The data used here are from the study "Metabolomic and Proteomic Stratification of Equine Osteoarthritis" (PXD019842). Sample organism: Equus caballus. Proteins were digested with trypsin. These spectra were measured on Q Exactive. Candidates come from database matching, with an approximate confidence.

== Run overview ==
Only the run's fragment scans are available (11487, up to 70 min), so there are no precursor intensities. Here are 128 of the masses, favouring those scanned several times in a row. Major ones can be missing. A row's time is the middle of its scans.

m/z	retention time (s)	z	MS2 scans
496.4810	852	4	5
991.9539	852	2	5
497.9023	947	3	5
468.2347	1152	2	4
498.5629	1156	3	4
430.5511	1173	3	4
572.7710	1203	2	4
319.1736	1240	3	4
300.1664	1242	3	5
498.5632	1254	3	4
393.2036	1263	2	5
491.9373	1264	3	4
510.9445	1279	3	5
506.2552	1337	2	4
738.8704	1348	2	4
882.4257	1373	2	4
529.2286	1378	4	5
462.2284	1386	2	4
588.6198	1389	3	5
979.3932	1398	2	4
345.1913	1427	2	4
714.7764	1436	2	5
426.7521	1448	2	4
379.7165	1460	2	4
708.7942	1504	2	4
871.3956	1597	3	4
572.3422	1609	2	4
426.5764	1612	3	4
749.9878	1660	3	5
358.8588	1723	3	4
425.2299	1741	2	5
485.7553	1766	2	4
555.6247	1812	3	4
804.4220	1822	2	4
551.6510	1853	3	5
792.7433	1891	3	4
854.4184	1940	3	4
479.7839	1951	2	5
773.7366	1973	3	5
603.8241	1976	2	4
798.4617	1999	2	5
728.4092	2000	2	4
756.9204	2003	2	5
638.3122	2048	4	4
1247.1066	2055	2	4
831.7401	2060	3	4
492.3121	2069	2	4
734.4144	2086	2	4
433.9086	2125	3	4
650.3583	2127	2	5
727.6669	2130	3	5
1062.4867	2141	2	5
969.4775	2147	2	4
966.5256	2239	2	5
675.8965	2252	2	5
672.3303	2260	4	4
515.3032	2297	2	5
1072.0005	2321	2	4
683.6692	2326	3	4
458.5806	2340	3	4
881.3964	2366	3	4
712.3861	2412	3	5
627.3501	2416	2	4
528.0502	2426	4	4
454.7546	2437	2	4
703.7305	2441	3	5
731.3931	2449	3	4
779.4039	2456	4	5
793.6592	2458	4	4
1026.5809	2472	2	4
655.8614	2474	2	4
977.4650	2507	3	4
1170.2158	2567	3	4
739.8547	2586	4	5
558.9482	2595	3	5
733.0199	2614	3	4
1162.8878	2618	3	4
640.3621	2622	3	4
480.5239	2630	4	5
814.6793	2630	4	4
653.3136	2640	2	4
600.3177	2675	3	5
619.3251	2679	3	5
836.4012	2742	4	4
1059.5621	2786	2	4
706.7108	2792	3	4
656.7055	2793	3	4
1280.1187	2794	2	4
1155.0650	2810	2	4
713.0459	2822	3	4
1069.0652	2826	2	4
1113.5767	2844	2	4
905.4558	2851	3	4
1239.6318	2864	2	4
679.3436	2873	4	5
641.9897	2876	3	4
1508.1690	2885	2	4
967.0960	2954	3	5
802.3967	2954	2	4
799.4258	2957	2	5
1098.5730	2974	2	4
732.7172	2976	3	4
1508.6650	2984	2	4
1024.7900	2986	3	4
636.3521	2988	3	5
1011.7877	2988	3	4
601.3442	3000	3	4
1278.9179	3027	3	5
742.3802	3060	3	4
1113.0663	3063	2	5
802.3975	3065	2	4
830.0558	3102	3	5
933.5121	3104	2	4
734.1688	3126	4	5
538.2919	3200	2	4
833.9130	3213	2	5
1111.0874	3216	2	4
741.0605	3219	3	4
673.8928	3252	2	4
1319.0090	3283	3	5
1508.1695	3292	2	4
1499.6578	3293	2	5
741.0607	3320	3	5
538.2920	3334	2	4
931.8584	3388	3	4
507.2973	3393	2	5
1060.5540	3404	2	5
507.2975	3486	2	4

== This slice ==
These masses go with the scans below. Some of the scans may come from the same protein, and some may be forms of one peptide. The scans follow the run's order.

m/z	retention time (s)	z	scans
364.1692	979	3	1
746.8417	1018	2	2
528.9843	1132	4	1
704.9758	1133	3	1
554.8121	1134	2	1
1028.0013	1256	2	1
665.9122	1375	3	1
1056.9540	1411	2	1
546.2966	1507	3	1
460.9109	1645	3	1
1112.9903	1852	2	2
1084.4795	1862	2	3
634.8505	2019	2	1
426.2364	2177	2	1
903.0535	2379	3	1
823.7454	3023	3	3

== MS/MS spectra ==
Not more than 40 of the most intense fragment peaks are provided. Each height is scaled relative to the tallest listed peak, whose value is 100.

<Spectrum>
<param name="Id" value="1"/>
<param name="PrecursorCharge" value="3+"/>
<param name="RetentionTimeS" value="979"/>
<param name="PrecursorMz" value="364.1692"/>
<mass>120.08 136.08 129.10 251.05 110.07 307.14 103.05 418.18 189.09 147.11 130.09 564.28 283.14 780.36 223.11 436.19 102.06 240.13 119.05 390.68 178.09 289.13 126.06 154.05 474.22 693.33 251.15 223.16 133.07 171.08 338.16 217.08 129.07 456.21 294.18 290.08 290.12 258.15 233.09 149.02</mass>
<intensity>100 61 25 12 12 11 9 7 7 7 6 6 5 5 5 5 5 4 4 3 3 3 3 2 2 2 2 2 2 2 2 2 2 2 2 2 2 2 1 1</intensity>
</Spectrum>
Ions assigned: 102.06 imm. E | 120.08 imm. F | 129.10 y1-H2O | 130.09 y1-NH3 | 136.08 imm. Y | 147.11 y1 | 189.09 internal-SE-CO | 217.08 internal-SE | 240.13 internal-EK-H2O | 258.15 internal-EK | 283.14 a2 | 289.13 y2-H2O | 290.08 internal-EC[Carbamidomethyl] | 290.12 y2-NH3 | 307.14 y2 | 338.16 y5-H2O(2+) | 390.68 y6(2+) | 418.18 y3-H2O | 436.19 y3 | 474.22 internal-SEKE | 564.28 y4 | 693.33 y5 | 780.36 y6
Plausible peptides:
1. FYSEKEC[Carbamidomethyl]K - high, 99%
Source protein: Protein AMBP (AMBP, A0A5F5PEG5)

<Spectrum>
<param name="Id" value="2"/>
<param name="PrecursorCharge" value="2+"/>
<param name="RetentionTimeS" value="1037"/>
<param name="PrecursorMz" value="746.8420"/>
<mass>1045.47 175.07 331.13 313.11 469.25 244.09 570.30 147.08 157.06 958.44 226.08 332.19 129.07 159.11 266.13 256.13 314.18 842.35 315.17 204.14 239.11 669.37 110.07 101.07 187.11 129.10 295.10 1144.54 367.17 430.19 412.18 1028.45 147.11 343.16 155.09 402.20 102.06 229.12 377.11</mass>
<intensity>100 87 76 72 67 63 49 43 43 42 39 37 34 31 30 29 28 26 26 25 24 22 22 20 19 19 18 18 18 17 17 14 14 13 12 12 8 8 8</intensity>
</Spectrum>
Ions assigned: 101.07 imm. Q | 110.07 imm. H | 129.10 y1-H2O | 147.08 a2 | 147.11 y1 | 157.06 b2-H2O | 175.07 b2 | 187.11 y2-NH3 | 204.14 y2 | 229.12 internal-Q[Deamidated]V | 239.11 internal-TH | 244.09 b3-H2O | 266.13 internal-HQ | 314.18 y3-H2O | 315.17 y3-NH3 | 331.13 b4-H2O | 332.19 y3 | 367.17 internal-THQ | 377.11 internal-SC[Carbamidomethyl]Q[Deamidated] | 430.19 b5-H2O | 469.25 y4 | 570.30 y5 | 669.37 y6 | 958.44 y8 | 1028.45 y9-NH3 | 1045.47 y9 | 1144.54 y10
Plausible peptides:
1. SSSSVSC[Carbamidomethyl]Q[Deamidated]VTHQGK - high, 99%
Source protein: Immmunoglobulin lambda light chain variable region (IGL, A0A0A1E981)

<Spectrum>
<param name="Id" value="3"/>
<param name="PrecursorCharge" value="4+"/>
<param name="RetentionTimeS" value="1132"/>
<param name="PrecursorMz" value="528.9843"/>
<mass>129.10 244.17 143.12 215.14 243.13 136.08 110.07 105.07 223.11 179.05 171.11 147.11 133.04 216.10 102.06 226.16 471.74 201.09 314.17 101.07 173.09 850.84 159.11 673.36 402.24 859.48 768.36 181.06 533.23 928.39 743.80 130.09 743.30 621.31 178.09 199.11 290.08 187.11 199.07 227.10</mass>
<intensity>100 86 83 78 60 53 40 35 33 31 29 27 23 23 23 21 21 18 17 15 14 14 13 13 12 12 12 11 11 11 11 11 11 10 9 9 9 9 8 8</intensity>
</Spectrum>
Ions assigned: 101.07 imm. Q | 102.06 imm. E | 110.07 imm. H | 129.10 y1-H2O | 130.09 y1-NH3 | 133.04 imm. C(cam) | 147.11 y1 | 215.14 a2 | 226.16 y2-H2O | 243.13 b2 | 244.17 y2 | 314.17 b3 | 402.24 y4 | 533.23 y10(2+) | 743.30 y14(2+) | 743.80 y14(2+) 13C | 768.36 y8 | 850.84 y16(2+) | 928.39 y9
Plausible peptides:
1. LEAVSQSSDMHC[Carbamidomethyl]GHGDSAPK - high, 99%
Source protein: Adenylyl cyclase-associated protein (A0A9L0R5P4)

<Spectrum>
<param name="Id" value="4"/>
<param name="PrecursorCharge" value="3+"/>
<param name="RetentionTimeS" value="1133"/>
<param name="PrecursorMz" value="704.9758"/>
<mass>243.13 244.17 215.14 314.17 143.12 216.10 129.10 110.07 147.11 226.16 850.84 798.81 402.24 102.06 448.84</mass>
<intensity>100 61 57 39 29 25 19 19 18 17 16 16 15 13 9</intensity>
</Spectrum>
Same neutral mass as scan 3, at another charge and at about the same time. Shared peaks include scan 3's b2, b3, y1, y2, y4 and y16(2+).
Ions assigned: 102.06 imm. E | 110.07 imm. H | 129.10 y1-H2O | 147.11 y1 | 215.14 a2 | 216.10 internal-SQ | 226.16 y2-H2O | 243.13 b2 | 244.17 y2 | 314.17 b3 | 402.24 y4 | 798.81 y15-NH3(2+) | 850.84 y16(2+)
Plausible peptides:
1. LEAVSQSSDMHC[Carbamidomethyl]GHGDSAPK - fairly high, 90%
Source protein: Adenylyl cyclase-associated protein (A0A9L0R5P4)

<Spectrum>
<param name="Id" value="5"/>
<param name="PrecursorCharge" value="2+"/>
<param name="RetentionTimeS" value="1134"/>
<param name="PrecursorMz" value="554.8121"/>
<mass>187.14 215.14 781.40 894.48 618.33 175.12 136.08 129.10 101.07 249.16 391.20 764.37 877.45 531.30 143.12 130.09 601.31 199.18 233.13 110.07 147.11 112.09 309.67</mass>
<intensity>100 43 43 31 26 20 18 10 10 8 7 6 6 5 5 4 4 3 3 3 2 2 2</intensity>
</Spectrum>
Ions assigned: 112.09 imm. R-NH3 | 136.08 imm. Y | 175.12 y1 | 187.14 a2 | 215.14 b2 | 309.67 y5(2+) | 391.20 y6(2+) | 531.30 y4 | 601.31 y5-NH3 | 618.33 y5 | 764.37 y6-NH3 | 781.40 y6 | 877.45 y7-NH3 | 894.48 y7
Plausible peptides:
1. TLIYSNNKR - high, 99%
Source protein: Immmunoglobulin lambda light chain variable region (IGL, A0A0A1E458)

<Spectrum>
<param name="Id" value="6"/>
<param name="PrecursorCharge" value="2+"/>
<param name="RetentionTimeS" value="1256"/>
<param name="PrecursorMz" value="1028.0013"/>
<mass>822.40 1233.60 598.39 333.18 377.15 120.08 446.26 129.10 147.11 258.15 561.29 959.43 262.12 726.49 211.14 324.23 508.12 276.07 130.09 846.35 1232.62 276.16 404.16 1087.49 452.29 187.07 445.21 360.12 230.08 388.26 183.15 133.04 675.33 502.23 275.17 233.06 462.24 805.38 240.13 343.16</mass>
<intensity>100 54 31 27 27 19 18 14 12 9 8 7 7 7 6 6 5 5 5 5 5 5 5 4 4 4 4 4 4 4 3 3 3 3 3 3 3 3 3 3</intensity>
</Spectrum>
Ions assigned: none made
Plausible peptides: unidentified

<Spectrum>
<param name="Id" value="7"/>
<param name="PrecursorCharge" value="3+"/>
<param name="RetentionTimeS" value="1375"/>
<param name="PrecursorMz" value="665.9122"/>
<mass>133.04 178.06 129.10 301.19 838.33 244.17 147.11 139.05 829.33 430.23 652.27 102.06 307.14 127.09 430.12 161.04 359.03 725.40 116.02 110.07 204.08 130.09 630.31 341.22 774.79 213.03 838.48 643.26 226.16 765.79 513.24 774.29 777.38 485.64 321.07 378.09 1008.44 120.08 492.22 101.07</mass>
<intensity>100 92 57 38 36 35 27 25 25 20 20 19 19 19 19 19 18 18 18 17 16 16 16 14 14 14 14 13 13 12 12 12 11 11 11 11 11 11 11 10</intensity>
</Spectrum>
Ions assigned: 102.06 imm. E | 120.08 imm. F | 129.10 y1-H2O | 130.09 y1-NH3 | 133.04 a1 | 147.11 y1 | 226.16 y2-H2O | 244.17 y2 | 301.19 y3 | 307.14 y6-NH3(2+) | 321.07 b2 | 378.09 b3 | 430.23 y4 | 485.64 b8-H2O(2+) | 630.31 y6 | 643.26 y11-H2O(2+) | 652.27 y11(2+) | 765.79 y13-NH3(2+) | 777.38 y7 | 829.33 y15-H2O(2+) | 838.33 y15(2+) | 1008.44 y9
Plausible peptides:
1. C[Carbamidomethyl]C[Carbamidomethyl]GAEDKEAC[Carbamidomethyl]FAEEGPK plus a calcium ion in place of two protons (+37.947 Da), site not determined - fairly high, 90%
Source protein: a variant or close relative of Albumin (ALB, P35747)

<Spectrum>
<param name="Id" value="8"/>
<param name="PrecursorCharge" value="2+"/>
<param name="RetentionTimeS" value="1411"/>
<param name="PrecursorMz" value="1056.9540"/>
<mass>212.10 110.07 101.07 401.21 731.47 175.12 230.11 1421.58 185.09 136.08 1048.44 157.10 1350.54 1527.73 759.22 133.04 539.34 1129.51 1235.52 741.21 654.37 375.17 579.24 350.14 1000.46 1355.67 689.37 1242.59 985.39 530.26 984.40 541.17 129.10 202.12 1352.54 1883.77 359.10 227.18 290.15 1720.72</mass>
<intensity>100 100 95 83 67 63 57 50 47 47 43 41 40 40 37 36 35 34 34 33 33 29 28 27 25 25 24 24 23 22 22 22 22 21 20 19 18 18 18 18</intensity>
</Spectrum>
Ions assigned: 101.07 a1 | 133.04 imm. C(cam) | 136.08 imm. Y | 175.12 y1 | 202.12 a2 | 212.10 b2-H2O | 230.11 b2 | 350.14 internal-YGE | 375.17 b3-H2O | 401.21 y3 | 530.26 y4 | 579.24 b5 | 1048.44 precursor-NH3(2+) | 1235.52 y9 | 1350.54 y10 | 1421.58 y11 | 1720.72 y14
Plausible peptides:
1. [Carbamidomethyl]-ATYGELADC[Carbamidomethyl]C[Carbamidomethyl]EKQEPER - medium, 65%
Source protein: Albumin (ALB, P35747), if the peptide is right

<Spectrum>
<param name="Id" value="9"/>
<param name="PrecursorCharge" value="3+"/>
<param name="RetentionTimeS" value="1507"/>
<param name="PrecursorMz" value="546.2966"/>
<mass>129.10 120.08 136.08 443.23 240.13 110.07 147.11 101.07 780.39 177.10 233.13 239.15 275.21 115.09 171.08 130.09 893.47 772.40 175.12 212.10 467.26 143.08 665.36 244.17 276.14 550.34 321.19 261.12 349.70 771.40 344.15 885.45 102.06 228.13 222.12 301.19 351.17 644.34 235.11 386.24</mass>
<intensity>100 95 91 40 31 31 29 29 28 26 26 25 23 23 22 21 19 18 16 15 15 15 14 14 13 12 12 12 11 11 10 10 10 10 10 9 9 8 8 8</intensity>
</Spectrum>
Ions assigned: 101.07 a1 | 120.08 imm. F | 129.10 y1-H2O | 130.09 y1-NH3 | 136.08 imm. Y | 147.11 y1 | 228.13 internal-VQ | 233.13 internal-PY-CO | 239.15 b2-H2O | 240.13 b2-NH3 | 261.12 internal-PY | 275.21 y2 | 276.14 internal-FQ | 344.15 internal-LDD | 386.24 y3-NH3 | 467.26 b4-NH3 | 550.34 y4 | 665.36 y5 | 780.39 y6 | 893.47 y7
Plausible peptides:
1. QKVQPYLDDFQKK - high, 99%
Source protein: Apolipoprotein A-I (APOA1, A0A9L0RR06)

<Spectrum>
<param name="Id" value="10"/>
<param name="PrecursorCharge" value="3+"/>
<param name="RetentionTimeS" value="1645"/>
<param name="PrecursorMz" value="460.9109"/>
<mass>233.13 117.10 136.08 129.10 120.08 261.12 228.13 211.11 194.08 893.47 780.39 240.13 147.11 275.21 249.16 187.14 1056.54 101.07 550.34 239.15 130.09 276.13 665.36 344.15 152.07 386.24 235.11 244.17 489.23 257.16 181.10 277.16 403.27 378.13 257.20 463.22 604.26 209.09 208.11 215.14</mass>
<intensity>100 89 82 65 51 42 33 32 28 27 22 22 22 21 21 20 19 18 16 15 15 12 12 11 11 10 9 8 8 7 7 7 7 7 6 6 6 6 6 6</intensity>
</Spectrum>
Compared with scan 9, this peptide measures about 256.16 Da lighter. Recurring here: that scan's y1, y2, y4, y5, y6 and y7.
Ions assigned: 101.07 imm. Q | 120.08 imm. F | 129.10 y1-H2O | 130.09 y1-NH3 | 136.08 imm. Y | 147.11 y1 | 211.11 b2-NH3 | 228.13 b2 | 233.13 internal-PY-CO | 249.16 internal-YL-CO | 257.16 internal-QK | 257.20 y2-H2O | 261.12 internal-PY | 275.21 y2 | 276.13 internal-FQ | 277.16 internal-YL | 344.15 internal-LDD | 378.13 internal-DDF | 386.24 y3-NH3 | 403.27 y3 | 489.23 internal-PYLD | 550.34 y4 | 604.26 internal-PYLDD | 665.36 y5 | 780.39 y6 | 893.47 y7 | 1056.54 y8
Plausible peptides:
1. VQPYLDDFQKK - high, 99%
Source protein: Apolipoprotein A-I (APOA1, A0A9L0RR06)

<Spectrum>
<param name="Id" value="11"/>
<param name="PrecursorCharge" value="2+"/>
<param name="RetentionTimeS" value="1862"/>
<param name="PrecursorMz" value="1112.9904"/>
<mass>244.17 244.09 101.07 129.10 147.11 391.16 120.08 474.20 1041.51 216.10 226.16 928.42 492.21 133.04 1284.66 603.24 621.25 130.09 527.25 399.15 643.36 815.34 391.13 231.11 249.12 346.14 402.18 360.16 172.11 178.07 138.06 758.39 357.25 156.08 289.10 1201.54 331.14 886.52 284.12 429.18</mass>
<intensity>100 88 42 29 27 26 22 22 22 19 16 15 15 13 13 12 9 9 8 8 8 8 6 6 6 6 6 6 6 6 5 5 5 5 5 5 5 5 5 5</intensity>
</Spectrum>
Ions assigned: 101.07 a1 | 120.08 imm. F | 129.10 y1-H2O | 130.09 y1-NH3 | 133.04 imm. C(cam) | 147.11 y1 | 216.10 a2 | 226.16 y2-H2O | 231.11 internal-FT-H2O | 244.09 b2 | 244.17 y2 | 249.12 internal-FT | 284.12 internal-PAD | 289.10 internal-AGC[Carbamidomethyl] | 331.14 internal-GC[Carbamidomethyl]L | 357.25 y3 | 391.13 internal-TEC[Carbamidomethyl] | 391.16 b3 | 399.15 internal-PADD | 402.18 internal-AGC[Carbamidomethyl]L | 474.20 b4-H2O | 492.21 b4 | 527.25 internal-PADDK | 603.24 b5-H2O | 621.25 b5 | 886.52 y8 | 1284.66 y12
Plausible peptides:
1. [Carbamidomethyl]-ADFTEC[Carbamidomethyl]C[Carbamidomethyl]PADDKAGC[Carbamidomethyl]LIPK - medium, 75%
Source protein: a variant or close relative of Albumin (ALB, P35747), if the peptide is right

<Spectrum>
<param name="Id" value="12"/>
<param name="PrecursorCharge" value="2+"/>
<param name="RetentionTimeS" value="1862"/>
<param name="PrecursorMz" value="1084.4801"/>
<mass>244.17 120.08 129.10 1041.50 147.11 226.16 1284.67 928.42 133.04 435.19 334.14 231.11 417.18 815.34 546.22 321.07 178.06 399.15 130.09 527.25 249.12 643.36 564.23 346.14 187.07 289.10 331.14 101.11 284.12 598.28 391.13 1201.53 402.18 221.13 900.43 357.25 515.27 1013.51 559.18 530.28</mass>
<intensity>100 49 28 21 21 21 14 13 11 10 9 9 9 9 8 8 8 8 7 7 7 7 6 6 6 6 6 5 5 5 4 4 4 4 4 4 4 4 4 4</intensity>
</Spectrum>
Ions assigned: 101.11 imm. K | 120.08 imm. F | 129.10 y1-H2O | 130.09 y1-NH3 | 133.04 imm. C(cam) | 147.11 y1 | 187.07 b2 | 221.13 internal-FT-CO | 226.16 y2-H2O | 231.11 internal-FT-H2O | 244.17 y2 | 249.12 internal-FT | 284.12 internal-PAD | 289.10 internal-AGC[Carbamidomethyl] | 321.07 internal-C[Carbamidomethyl]C[Carbamidomethyl] | 331.14 internal-GC[Carbamidomethyl]L | 334.14 b3 | 357.25 y3 | 391.13 internal-TEC[Carbamidomethyl] | 399.15 internal-PADD | 402.18 internal-AGC[Carbamidomethyl]L | 417.18 b4-H2O | 435.19 b4 | 527.25 internal-PADDK | 546.22 b5-H2O | 564.23 b5 | 598.28 internal-PADDKA | 1284.67 y12
Plausible peptides:
1. ADFTEC[Carbamidomethyl]C[Carbamidomethyl]PADDKAGC[Carbamidomethyl]LIPK - fairly high, 90%
Source protein: a variant or close relative of Albumin (ALB, P35747)

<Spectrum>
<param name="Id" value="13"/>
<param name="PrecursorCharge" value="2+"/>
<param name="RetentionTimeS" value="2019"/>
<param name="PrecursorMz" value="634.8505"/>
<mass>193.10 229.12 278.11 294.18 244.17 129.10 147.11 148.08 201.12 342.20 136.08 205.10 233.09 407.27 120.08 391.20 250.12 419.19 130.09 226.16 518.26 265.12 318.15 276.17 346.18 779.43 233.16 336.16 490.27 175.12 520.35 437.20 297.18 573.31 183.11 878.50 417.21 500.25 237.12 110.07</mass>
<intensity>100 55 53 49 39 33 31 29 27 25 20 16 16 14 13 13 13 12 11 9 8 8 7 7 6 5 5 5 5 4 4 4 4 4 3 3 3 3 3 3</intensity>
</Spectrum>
Ions assigned: 129.10 y1-H2O | 130.09 y1-NH3 | 136.08 imm. Y | 147.11 y1 | 183.11 internal-VT-H2O | 193.10 a1 | 201.12 internal-VT | 226.16 y2-H2O | 237.12 internal-TY-CO | 244.17 y2 | 250.12 a2 | 265.12 internal-TY | 278.11 b2 | 318.15 internal-TYA-H2O | 336.16 internal-TYA | 391.20 b3 | 437.20 internal-TYAT | 490.27 b4 | 573.31 b5-H2O | 779.43 y7 | 878.50 y8
Plausible peptides:
1. [Carbamidomethyl]-YGLVTYATVPK - medium, 75%
Source protein: Complement factor B (CFB, A0A3Q2IDD2), if the peptide is right

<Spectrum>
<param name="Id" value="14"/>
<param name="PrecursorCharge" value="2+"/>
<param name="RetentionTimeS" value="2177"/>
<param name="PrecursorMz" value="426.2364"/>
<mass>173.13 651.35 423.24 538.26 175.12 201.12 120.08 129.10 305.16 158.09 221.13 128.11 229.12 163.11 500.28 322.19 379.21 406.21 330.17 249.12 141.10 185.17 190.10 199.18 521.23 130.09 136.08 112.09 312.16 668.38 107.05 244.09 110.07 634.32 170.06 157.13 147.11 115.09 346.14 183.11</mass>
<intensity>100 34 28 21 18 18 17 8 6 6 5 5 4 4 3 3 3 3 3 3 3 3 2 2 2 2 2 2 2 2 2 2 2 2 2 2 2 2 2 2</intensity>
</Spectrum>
Ions assigned: 112.09 imm. R-NH3 | 120.08 imm. F | 158.09 y1-NH3 | 173.13 a2 | 175.12 y1 | 183.11 b2-H2O | 201.12 b2 | 221.13 internal-TF-CO | 229.12 internal-LD | 249.12 internal-TF | 305.16 y2-NH3 | 312.16 internal-LDT-H2O | 322.19 y2 | 330.17 internal-LDT | 406.21 y3-NH3 | 423.24 y3 | 521.23 y4-NH3 | 538.26 y4 | 634.32 y5-NH3 | 651.35 y5
Plausible peptides:
1. SLLDTFR - high, 99%
Source protein: Protein AMBP (AMBP, A0A5F5PEG5)

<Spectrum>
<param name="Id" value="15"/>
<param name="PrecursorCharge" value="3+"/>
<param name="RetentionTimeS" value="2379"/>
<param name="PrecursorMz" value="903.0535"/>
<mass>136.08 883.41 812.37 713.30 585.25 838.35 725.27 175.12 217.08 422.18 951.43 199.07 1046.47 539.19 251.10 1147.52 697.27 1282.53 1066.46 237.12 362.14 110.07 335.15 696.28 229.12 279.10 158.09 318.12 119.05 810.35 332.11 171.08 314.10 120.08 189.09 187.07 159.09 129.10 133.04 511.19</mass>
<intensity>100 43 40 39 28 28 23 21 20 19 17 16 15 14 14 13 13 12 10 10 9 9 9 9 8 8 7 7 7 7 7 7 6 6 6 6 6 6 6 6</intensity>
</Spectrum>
Ions assigned: 110.07 imm. H | 133.04 imm. C(cam) | 136.08 imm. Y | 158.09 y1-NH3 | 159.09 imm. W | 175.12 y1 | 189.09 internal-DT-CO | 199.07 internal-DT-H2O | 217.08 internal-DT | 229.12 internal-ID | 251.10 internal-YS | 279.10 internal-DY | 314.10 internal-DTD-H2O | 318.12 y2-NH3 | 332.11 internal-DTD | 335.15 y2 | 422.18 y3 | 511.19 a5 | 539.19 b5 | 585.25 y4 | 696.28 y5-NH3 | 697.27 a6 | 713.30 y5 | 725.27 b6 | 810.35 a7 | 812.37 y6 | 838.35 b7 | 883.41 y7 | 951.43 b8 | 1046.47 y8 | 1066.46 b9 | 1147.52 y9 | 1282.53 b11
Plausible peptides:
1. GNDDHWIIDTDYDTYAVQYSC[Carbamidomethyl]R - high, 99%
Source protein: Retinol-binding protein 4 (RBP4, Q28369)

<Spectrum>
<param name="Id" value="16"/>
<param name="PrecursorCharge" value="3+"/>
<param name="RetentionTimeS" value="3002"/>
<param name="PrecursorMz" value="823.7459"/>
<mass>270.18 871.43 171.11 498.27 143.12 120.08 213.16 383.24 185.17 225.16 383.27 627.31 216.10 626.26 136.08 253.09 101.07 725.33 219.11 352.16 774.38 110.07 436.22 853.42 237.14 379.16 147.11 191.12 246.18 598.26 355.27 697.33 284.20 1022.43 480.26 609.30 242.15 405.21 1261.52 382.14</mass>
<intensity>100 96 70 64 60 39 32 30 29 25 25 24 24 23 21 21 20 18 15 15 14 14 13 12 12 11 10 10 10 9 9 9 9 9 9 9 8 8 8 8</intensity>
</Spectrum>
Ions assigned: 101.07 imm. Q | 110.07 imm. H | 120.08 imm. F | 136.08 imm. Y | 143.12 a2 | 147.11 y1 | 171.11 b2 | 185.17 internal-LV-CO | 191.12 internal-AF-CO | 213.16 internal-LV | 216.10 internal-SQ | 219.11 internal-AF | 237.14 internal-HV | 242.15 internal-LQ | 246.18 y2 | 253.09 internal-DH | 270.18 b3 | 284.20 internal-LVA | 352.16 internal-DHV | 355.27 a4 | 379.16 internal-SQY | 382.14 internal-EDH | 383.24 y3 | 383.27 b4 | 405.21 internal-QYL | 436.22 y7(2+) | 480.26 y4-H2O | 498.27 y4 | 609.30 y5-H2O | 626.26 internal-PFEDH | 627.31 y5 | 725.33 internal-PFEDHV | 774.38 y6 | 853.42 y7-H2O | 871.43 y7 | 1022.43 y8 | 1261.52 y10-NH3
Plausible peptides:
1. GLVLVAFSQYLQQC[Trioxidation]PFEDHVK - fairly high, 90%
Source protein: Albumin (ALB, P35747)

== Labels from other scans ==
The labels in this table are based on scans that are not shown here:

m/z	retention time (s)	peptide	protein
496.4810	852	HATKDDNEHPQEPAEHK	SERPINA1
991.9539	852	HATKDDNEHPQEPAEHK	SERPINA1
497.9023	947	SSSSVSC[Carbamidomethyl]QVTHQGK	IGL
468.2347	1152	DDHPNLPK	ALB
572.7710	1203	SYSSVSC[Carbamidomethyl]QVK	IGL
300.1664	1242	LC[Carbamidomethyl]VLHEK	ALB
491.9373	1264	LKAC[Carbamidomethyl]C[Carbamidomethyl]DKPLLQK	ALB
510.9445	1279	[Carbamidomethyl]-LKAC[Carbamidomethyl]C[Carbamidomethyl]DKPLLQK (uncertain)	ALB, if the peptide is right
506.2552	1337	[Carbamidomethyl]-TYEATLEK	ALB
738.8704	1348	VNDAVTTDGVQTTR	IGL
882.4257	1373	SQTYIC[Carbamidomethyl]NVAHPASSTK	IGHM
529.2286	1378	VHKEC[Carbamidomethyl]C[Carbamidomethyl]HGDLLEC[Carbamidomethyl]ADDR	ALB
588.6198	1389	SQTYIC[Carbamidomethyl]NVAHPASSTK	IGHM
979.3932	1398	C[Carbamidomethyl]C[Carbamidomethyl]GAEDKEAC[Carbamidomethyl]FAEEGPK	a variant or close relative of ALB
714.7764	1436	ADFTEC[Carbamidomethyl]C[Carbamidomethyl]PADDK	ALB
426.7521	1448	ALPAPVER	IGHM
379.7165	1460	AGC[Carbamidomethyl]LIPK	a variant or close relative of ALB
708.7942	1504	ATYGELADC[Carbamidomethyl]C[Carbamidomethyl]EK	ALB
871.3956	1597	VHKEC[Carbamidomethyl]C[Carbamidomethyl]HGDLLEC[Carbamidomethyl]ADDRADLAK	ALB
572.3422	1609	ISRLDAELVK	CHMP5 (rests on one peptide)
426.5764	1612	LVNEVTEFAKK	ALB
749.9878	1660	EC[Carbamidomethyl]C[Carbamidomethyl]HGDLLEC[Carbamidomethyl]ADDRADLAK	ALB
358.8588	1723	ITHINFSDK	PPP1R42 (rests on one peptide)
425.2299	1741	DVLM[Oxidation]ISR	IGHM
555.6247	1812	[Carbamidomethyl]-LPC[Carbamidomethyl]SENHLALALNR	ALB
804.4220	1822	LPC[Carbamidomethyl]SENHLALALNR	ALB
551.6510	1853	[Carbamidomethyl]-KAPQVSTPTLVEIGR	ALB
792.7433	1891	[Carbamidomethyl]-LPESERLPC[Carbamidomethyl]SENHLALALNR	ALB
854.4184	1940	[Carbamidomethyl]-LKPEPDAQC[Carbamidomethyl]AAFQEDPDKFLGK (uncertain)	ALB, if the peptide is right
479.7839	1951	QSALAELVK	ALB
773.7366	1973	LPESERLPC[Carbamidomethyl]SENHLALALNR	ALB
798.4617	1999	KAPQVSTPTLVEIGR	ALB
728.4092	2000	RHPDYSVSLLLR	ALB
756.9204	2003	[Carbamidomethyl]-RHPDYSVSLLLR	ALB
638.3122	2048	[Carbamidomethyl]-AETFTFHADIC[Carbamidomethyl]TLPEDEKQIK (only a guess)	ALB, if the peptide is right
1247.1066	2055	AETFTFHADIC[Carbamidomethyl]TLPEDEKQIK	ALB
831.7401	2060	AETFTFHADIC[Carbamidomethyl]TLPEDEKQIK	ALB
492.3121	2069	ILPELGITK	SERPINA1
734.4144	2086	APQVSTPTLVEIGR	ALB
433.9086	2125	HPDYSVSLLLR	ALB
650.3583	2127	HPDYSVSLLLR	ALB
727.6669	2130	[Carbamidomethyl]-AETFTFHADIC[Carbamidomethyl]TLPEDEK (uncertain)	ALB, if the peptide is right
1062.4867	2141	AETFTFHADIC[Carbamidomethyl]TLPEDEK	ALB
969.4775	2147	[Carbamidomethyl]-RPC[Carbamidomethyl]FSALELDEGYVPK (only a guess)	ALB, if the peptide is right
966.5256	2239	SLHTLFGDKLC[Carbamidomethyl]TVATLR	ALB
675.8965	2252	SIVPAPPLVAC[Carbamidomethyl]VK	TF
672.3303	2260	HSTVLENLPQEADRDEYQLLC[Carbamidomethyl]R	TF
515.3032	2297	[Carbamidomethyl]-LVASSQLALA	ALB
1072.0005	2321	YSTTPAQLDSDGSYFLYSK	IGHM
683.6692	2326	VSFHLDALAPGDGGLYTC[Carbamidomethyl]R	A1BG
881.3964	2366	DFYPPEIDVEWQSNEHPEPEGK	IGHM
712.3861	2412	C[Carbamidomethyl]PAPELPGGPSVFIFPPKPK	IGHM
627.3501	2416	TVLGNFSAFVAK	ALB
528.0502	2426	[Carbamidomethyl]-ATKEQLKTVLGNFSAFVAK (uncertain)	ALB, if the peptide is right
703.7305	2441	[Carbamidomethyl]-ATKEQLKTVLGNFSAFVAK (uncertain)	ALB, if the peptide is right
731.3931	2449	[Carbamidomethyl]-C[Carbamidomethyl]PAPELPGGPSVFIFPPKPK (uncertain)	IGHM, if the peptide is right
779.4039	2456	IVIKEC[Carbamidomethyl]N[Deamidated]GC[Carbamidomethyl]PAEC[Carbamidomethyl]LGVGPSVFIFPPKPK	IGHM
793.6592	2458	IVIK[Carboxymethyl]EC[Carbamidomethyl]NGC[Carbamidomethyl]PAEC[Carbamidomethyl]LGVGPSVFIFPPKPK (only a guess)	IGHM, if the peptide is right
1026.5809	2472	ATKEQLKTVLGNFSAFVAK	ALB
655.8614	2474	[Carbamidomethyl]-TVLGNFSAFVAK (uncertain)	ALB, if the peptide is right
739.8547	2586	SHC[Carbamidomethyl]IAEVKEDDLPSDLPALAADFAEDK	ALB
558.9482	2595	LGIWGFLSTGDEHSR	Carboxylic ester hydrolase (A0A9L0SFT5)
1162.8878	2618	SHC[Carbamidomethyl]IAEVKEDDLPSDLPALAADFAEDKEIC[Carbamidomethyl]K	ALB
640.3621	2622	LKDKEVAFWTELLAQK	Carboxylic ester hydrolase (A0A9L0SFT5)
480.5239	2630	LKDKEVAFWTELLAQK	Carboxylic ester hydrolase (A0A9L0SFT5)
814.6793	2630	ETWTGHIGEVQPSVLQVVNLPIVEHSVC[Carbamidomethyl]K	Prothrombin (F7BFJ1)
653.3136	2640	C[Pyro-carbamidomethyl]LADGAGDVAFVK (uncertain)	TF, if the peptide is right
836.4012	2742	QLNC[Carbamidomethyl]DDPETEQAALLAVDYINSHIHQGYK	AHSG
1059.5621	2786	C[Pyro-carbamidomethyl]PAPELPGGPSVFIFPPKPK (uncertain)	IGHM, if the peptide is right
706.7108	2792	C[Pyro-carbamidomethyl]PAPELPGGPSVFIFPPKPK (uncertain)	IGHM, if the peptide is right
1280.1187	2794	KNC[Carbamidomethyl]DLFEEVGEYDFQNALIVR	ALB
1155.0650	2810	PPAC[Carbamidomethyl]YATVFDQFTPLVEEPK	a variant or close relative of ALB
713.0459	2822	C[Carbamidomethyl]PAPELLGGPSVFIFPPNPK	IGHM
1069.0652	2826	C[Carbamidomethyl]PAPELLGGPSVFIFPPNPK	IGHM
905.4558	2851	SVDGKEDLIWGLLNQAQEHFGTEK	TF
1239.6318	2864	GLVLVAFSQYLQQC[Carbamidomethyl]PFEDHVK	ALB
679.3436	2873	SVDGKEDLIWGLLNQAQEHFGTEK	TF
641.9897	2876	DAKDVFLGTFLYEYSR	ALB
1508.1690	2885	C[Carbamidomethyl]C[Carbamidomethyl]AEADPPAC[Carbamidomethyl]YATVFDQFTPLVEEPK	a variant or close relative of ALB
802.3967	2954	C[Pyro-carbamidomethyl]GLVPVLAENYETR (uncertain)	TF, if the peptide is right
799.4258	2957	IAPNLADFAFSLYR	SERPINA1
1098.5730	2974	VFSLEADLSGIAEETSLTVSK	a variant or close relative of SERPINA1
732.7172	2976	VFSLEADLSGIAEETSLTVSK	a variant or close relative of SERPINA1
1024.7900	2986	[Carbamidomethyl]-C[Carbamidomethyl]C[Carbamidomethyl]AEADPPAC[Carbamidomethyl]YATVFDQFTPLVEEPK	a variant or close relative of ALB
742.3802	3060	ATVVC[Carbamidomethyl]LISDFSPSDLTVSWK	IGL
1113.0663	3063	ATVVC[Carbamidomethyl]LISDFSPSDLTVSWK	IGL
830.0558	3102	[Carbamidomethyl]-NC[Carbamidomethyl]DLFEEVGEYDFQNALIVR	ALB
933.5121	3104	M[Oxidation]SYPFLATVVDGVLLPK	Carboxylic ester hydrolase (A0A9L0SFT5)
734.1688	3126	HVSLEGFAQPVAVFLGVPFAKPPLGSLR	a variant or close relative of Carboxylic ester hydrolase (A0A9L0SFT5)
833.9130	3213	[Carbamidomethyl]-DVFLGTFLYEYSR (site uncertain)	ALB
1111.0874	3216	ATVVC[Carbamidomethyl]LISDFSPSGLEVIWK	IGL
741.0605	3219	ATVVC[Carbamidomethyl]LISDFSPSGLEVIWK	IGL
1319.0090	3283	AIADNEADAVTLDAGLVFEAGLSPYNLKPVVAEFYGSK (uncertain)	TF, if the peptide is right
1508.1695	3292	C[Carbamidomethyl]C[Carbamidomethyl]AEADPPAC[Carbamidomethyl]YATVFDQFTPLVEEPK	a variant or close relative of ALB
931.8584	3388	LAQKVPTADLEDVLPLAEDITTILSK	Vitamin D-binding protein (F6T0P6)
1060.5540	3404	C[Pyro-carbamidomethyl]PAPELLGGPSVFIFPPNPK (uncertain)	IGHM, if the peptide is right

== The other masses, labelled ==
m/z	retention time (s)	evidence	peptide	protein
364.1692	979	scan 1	FYSEKEC[Carbamidomethyl]K	AMBP
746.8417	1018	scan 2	SSSSVSC[Carbamidomethyl]Q[Deamidated]VTHQGK	IGL
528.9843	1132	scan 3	LEAVSQSSDMHC[Carbamidomethyl]GHGDSAPK	Adenylyl cyclase-associated protein (A0A9L0R5P4)
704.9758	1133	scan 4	LEAVSQSSDMHC[Carbamidomethyl]GHGDSAPK	Adenylyl cyclase-associated protein (A0A9L0R5P4)
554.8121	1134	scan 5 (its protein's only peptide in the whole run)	TLIYSNNKR	IGL (rests on one peptide)
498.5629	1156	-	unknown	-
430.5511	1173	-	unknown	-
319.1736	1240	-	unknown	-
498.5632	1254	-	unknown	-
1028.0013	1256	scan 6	unknown	-
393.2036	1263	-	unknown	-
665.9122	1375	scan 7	C[Carbamidomethyl]C[Carbamidomethyl]GAEDKEAC[Carbamidomethyl]FAEEGPK with a calcium ion in place of two protons (+37.947 Da); the site is not settled	a variant or close relative of ALB
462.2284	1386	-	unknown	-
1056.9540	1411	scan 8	[Carbamidomethyl]-ATYGELADC[Carbamidomethyl]C[Carbamidomethyl]EKQEPER (uncertain)	ALB, if the peptide is right
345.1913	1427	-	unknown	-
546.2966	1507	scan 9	QKVQPYLDDFQKK	APOA1
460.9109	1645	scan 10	VQPYLDDFQKK	APOA1
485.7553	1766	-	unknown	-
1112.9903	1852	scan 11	[Carbamidomethyl]-ADFTEC[Carbamidomethyl]C[Carbamidomethyl]PADDKAGC[Carbamidomethyl]LIPK (uncertain)	a variant or close relative of ALB, if the peptide is right
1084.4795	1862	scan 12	ADFTEC[Carbamidomethyl]C[Carbamidomethyl]PADDKAGC[Carbamidomethyl]LIPK	a variant or close relative of ALB
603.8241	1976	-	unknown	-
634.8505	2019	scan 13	[Carbamidomethyl]-YGLVTYATVPK (uncertain)	CFB, if the peptide is right
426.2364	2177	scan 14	SLLDTFR	AMBP
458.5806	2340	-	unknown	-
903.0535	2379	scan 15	GNDDHWIIDTDYDTYAVQYSC[Carbamidomethyl]R	RBP4
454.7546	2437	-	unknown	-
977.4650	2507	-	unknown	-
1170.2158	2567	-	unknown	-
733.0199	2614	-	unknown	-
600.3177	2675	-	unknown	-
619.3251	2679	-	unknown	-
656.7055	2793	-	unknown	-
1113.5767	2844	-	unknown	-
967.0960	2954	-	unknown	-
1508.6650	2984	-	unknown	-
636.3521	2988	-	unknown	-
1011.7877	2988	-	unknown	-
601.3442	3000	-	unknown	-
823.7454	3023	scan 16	GLVLVAFSQYLQQC[Trioxidation]PFEDHVK	ALB
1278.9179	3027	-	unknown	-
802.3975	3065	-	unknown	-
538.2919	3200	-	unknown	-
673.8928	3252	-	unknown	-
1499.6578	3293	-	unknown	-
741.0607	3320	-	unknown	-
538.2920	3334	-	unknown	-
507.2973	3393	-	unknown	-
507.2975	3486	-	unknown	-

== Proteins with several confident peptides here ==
- Scans 1 and 14: 2 peptides of Protein AMBP (AMBP, A0A5F5PEG5). These scans cover residues 160-166 and 327-334 of its 352 residues.
- Scans 7, 12 and 16: 3 peptides of Albumin (ALB, P35747) or of its close relatives. Scans 8 and 11 may belong here too.
- Scans 9 and 10: 2 peptides of Apolipoprotein A-I (APOA1, A0A9L0RR06). These scans cover residues 118-130 of its 251 residues.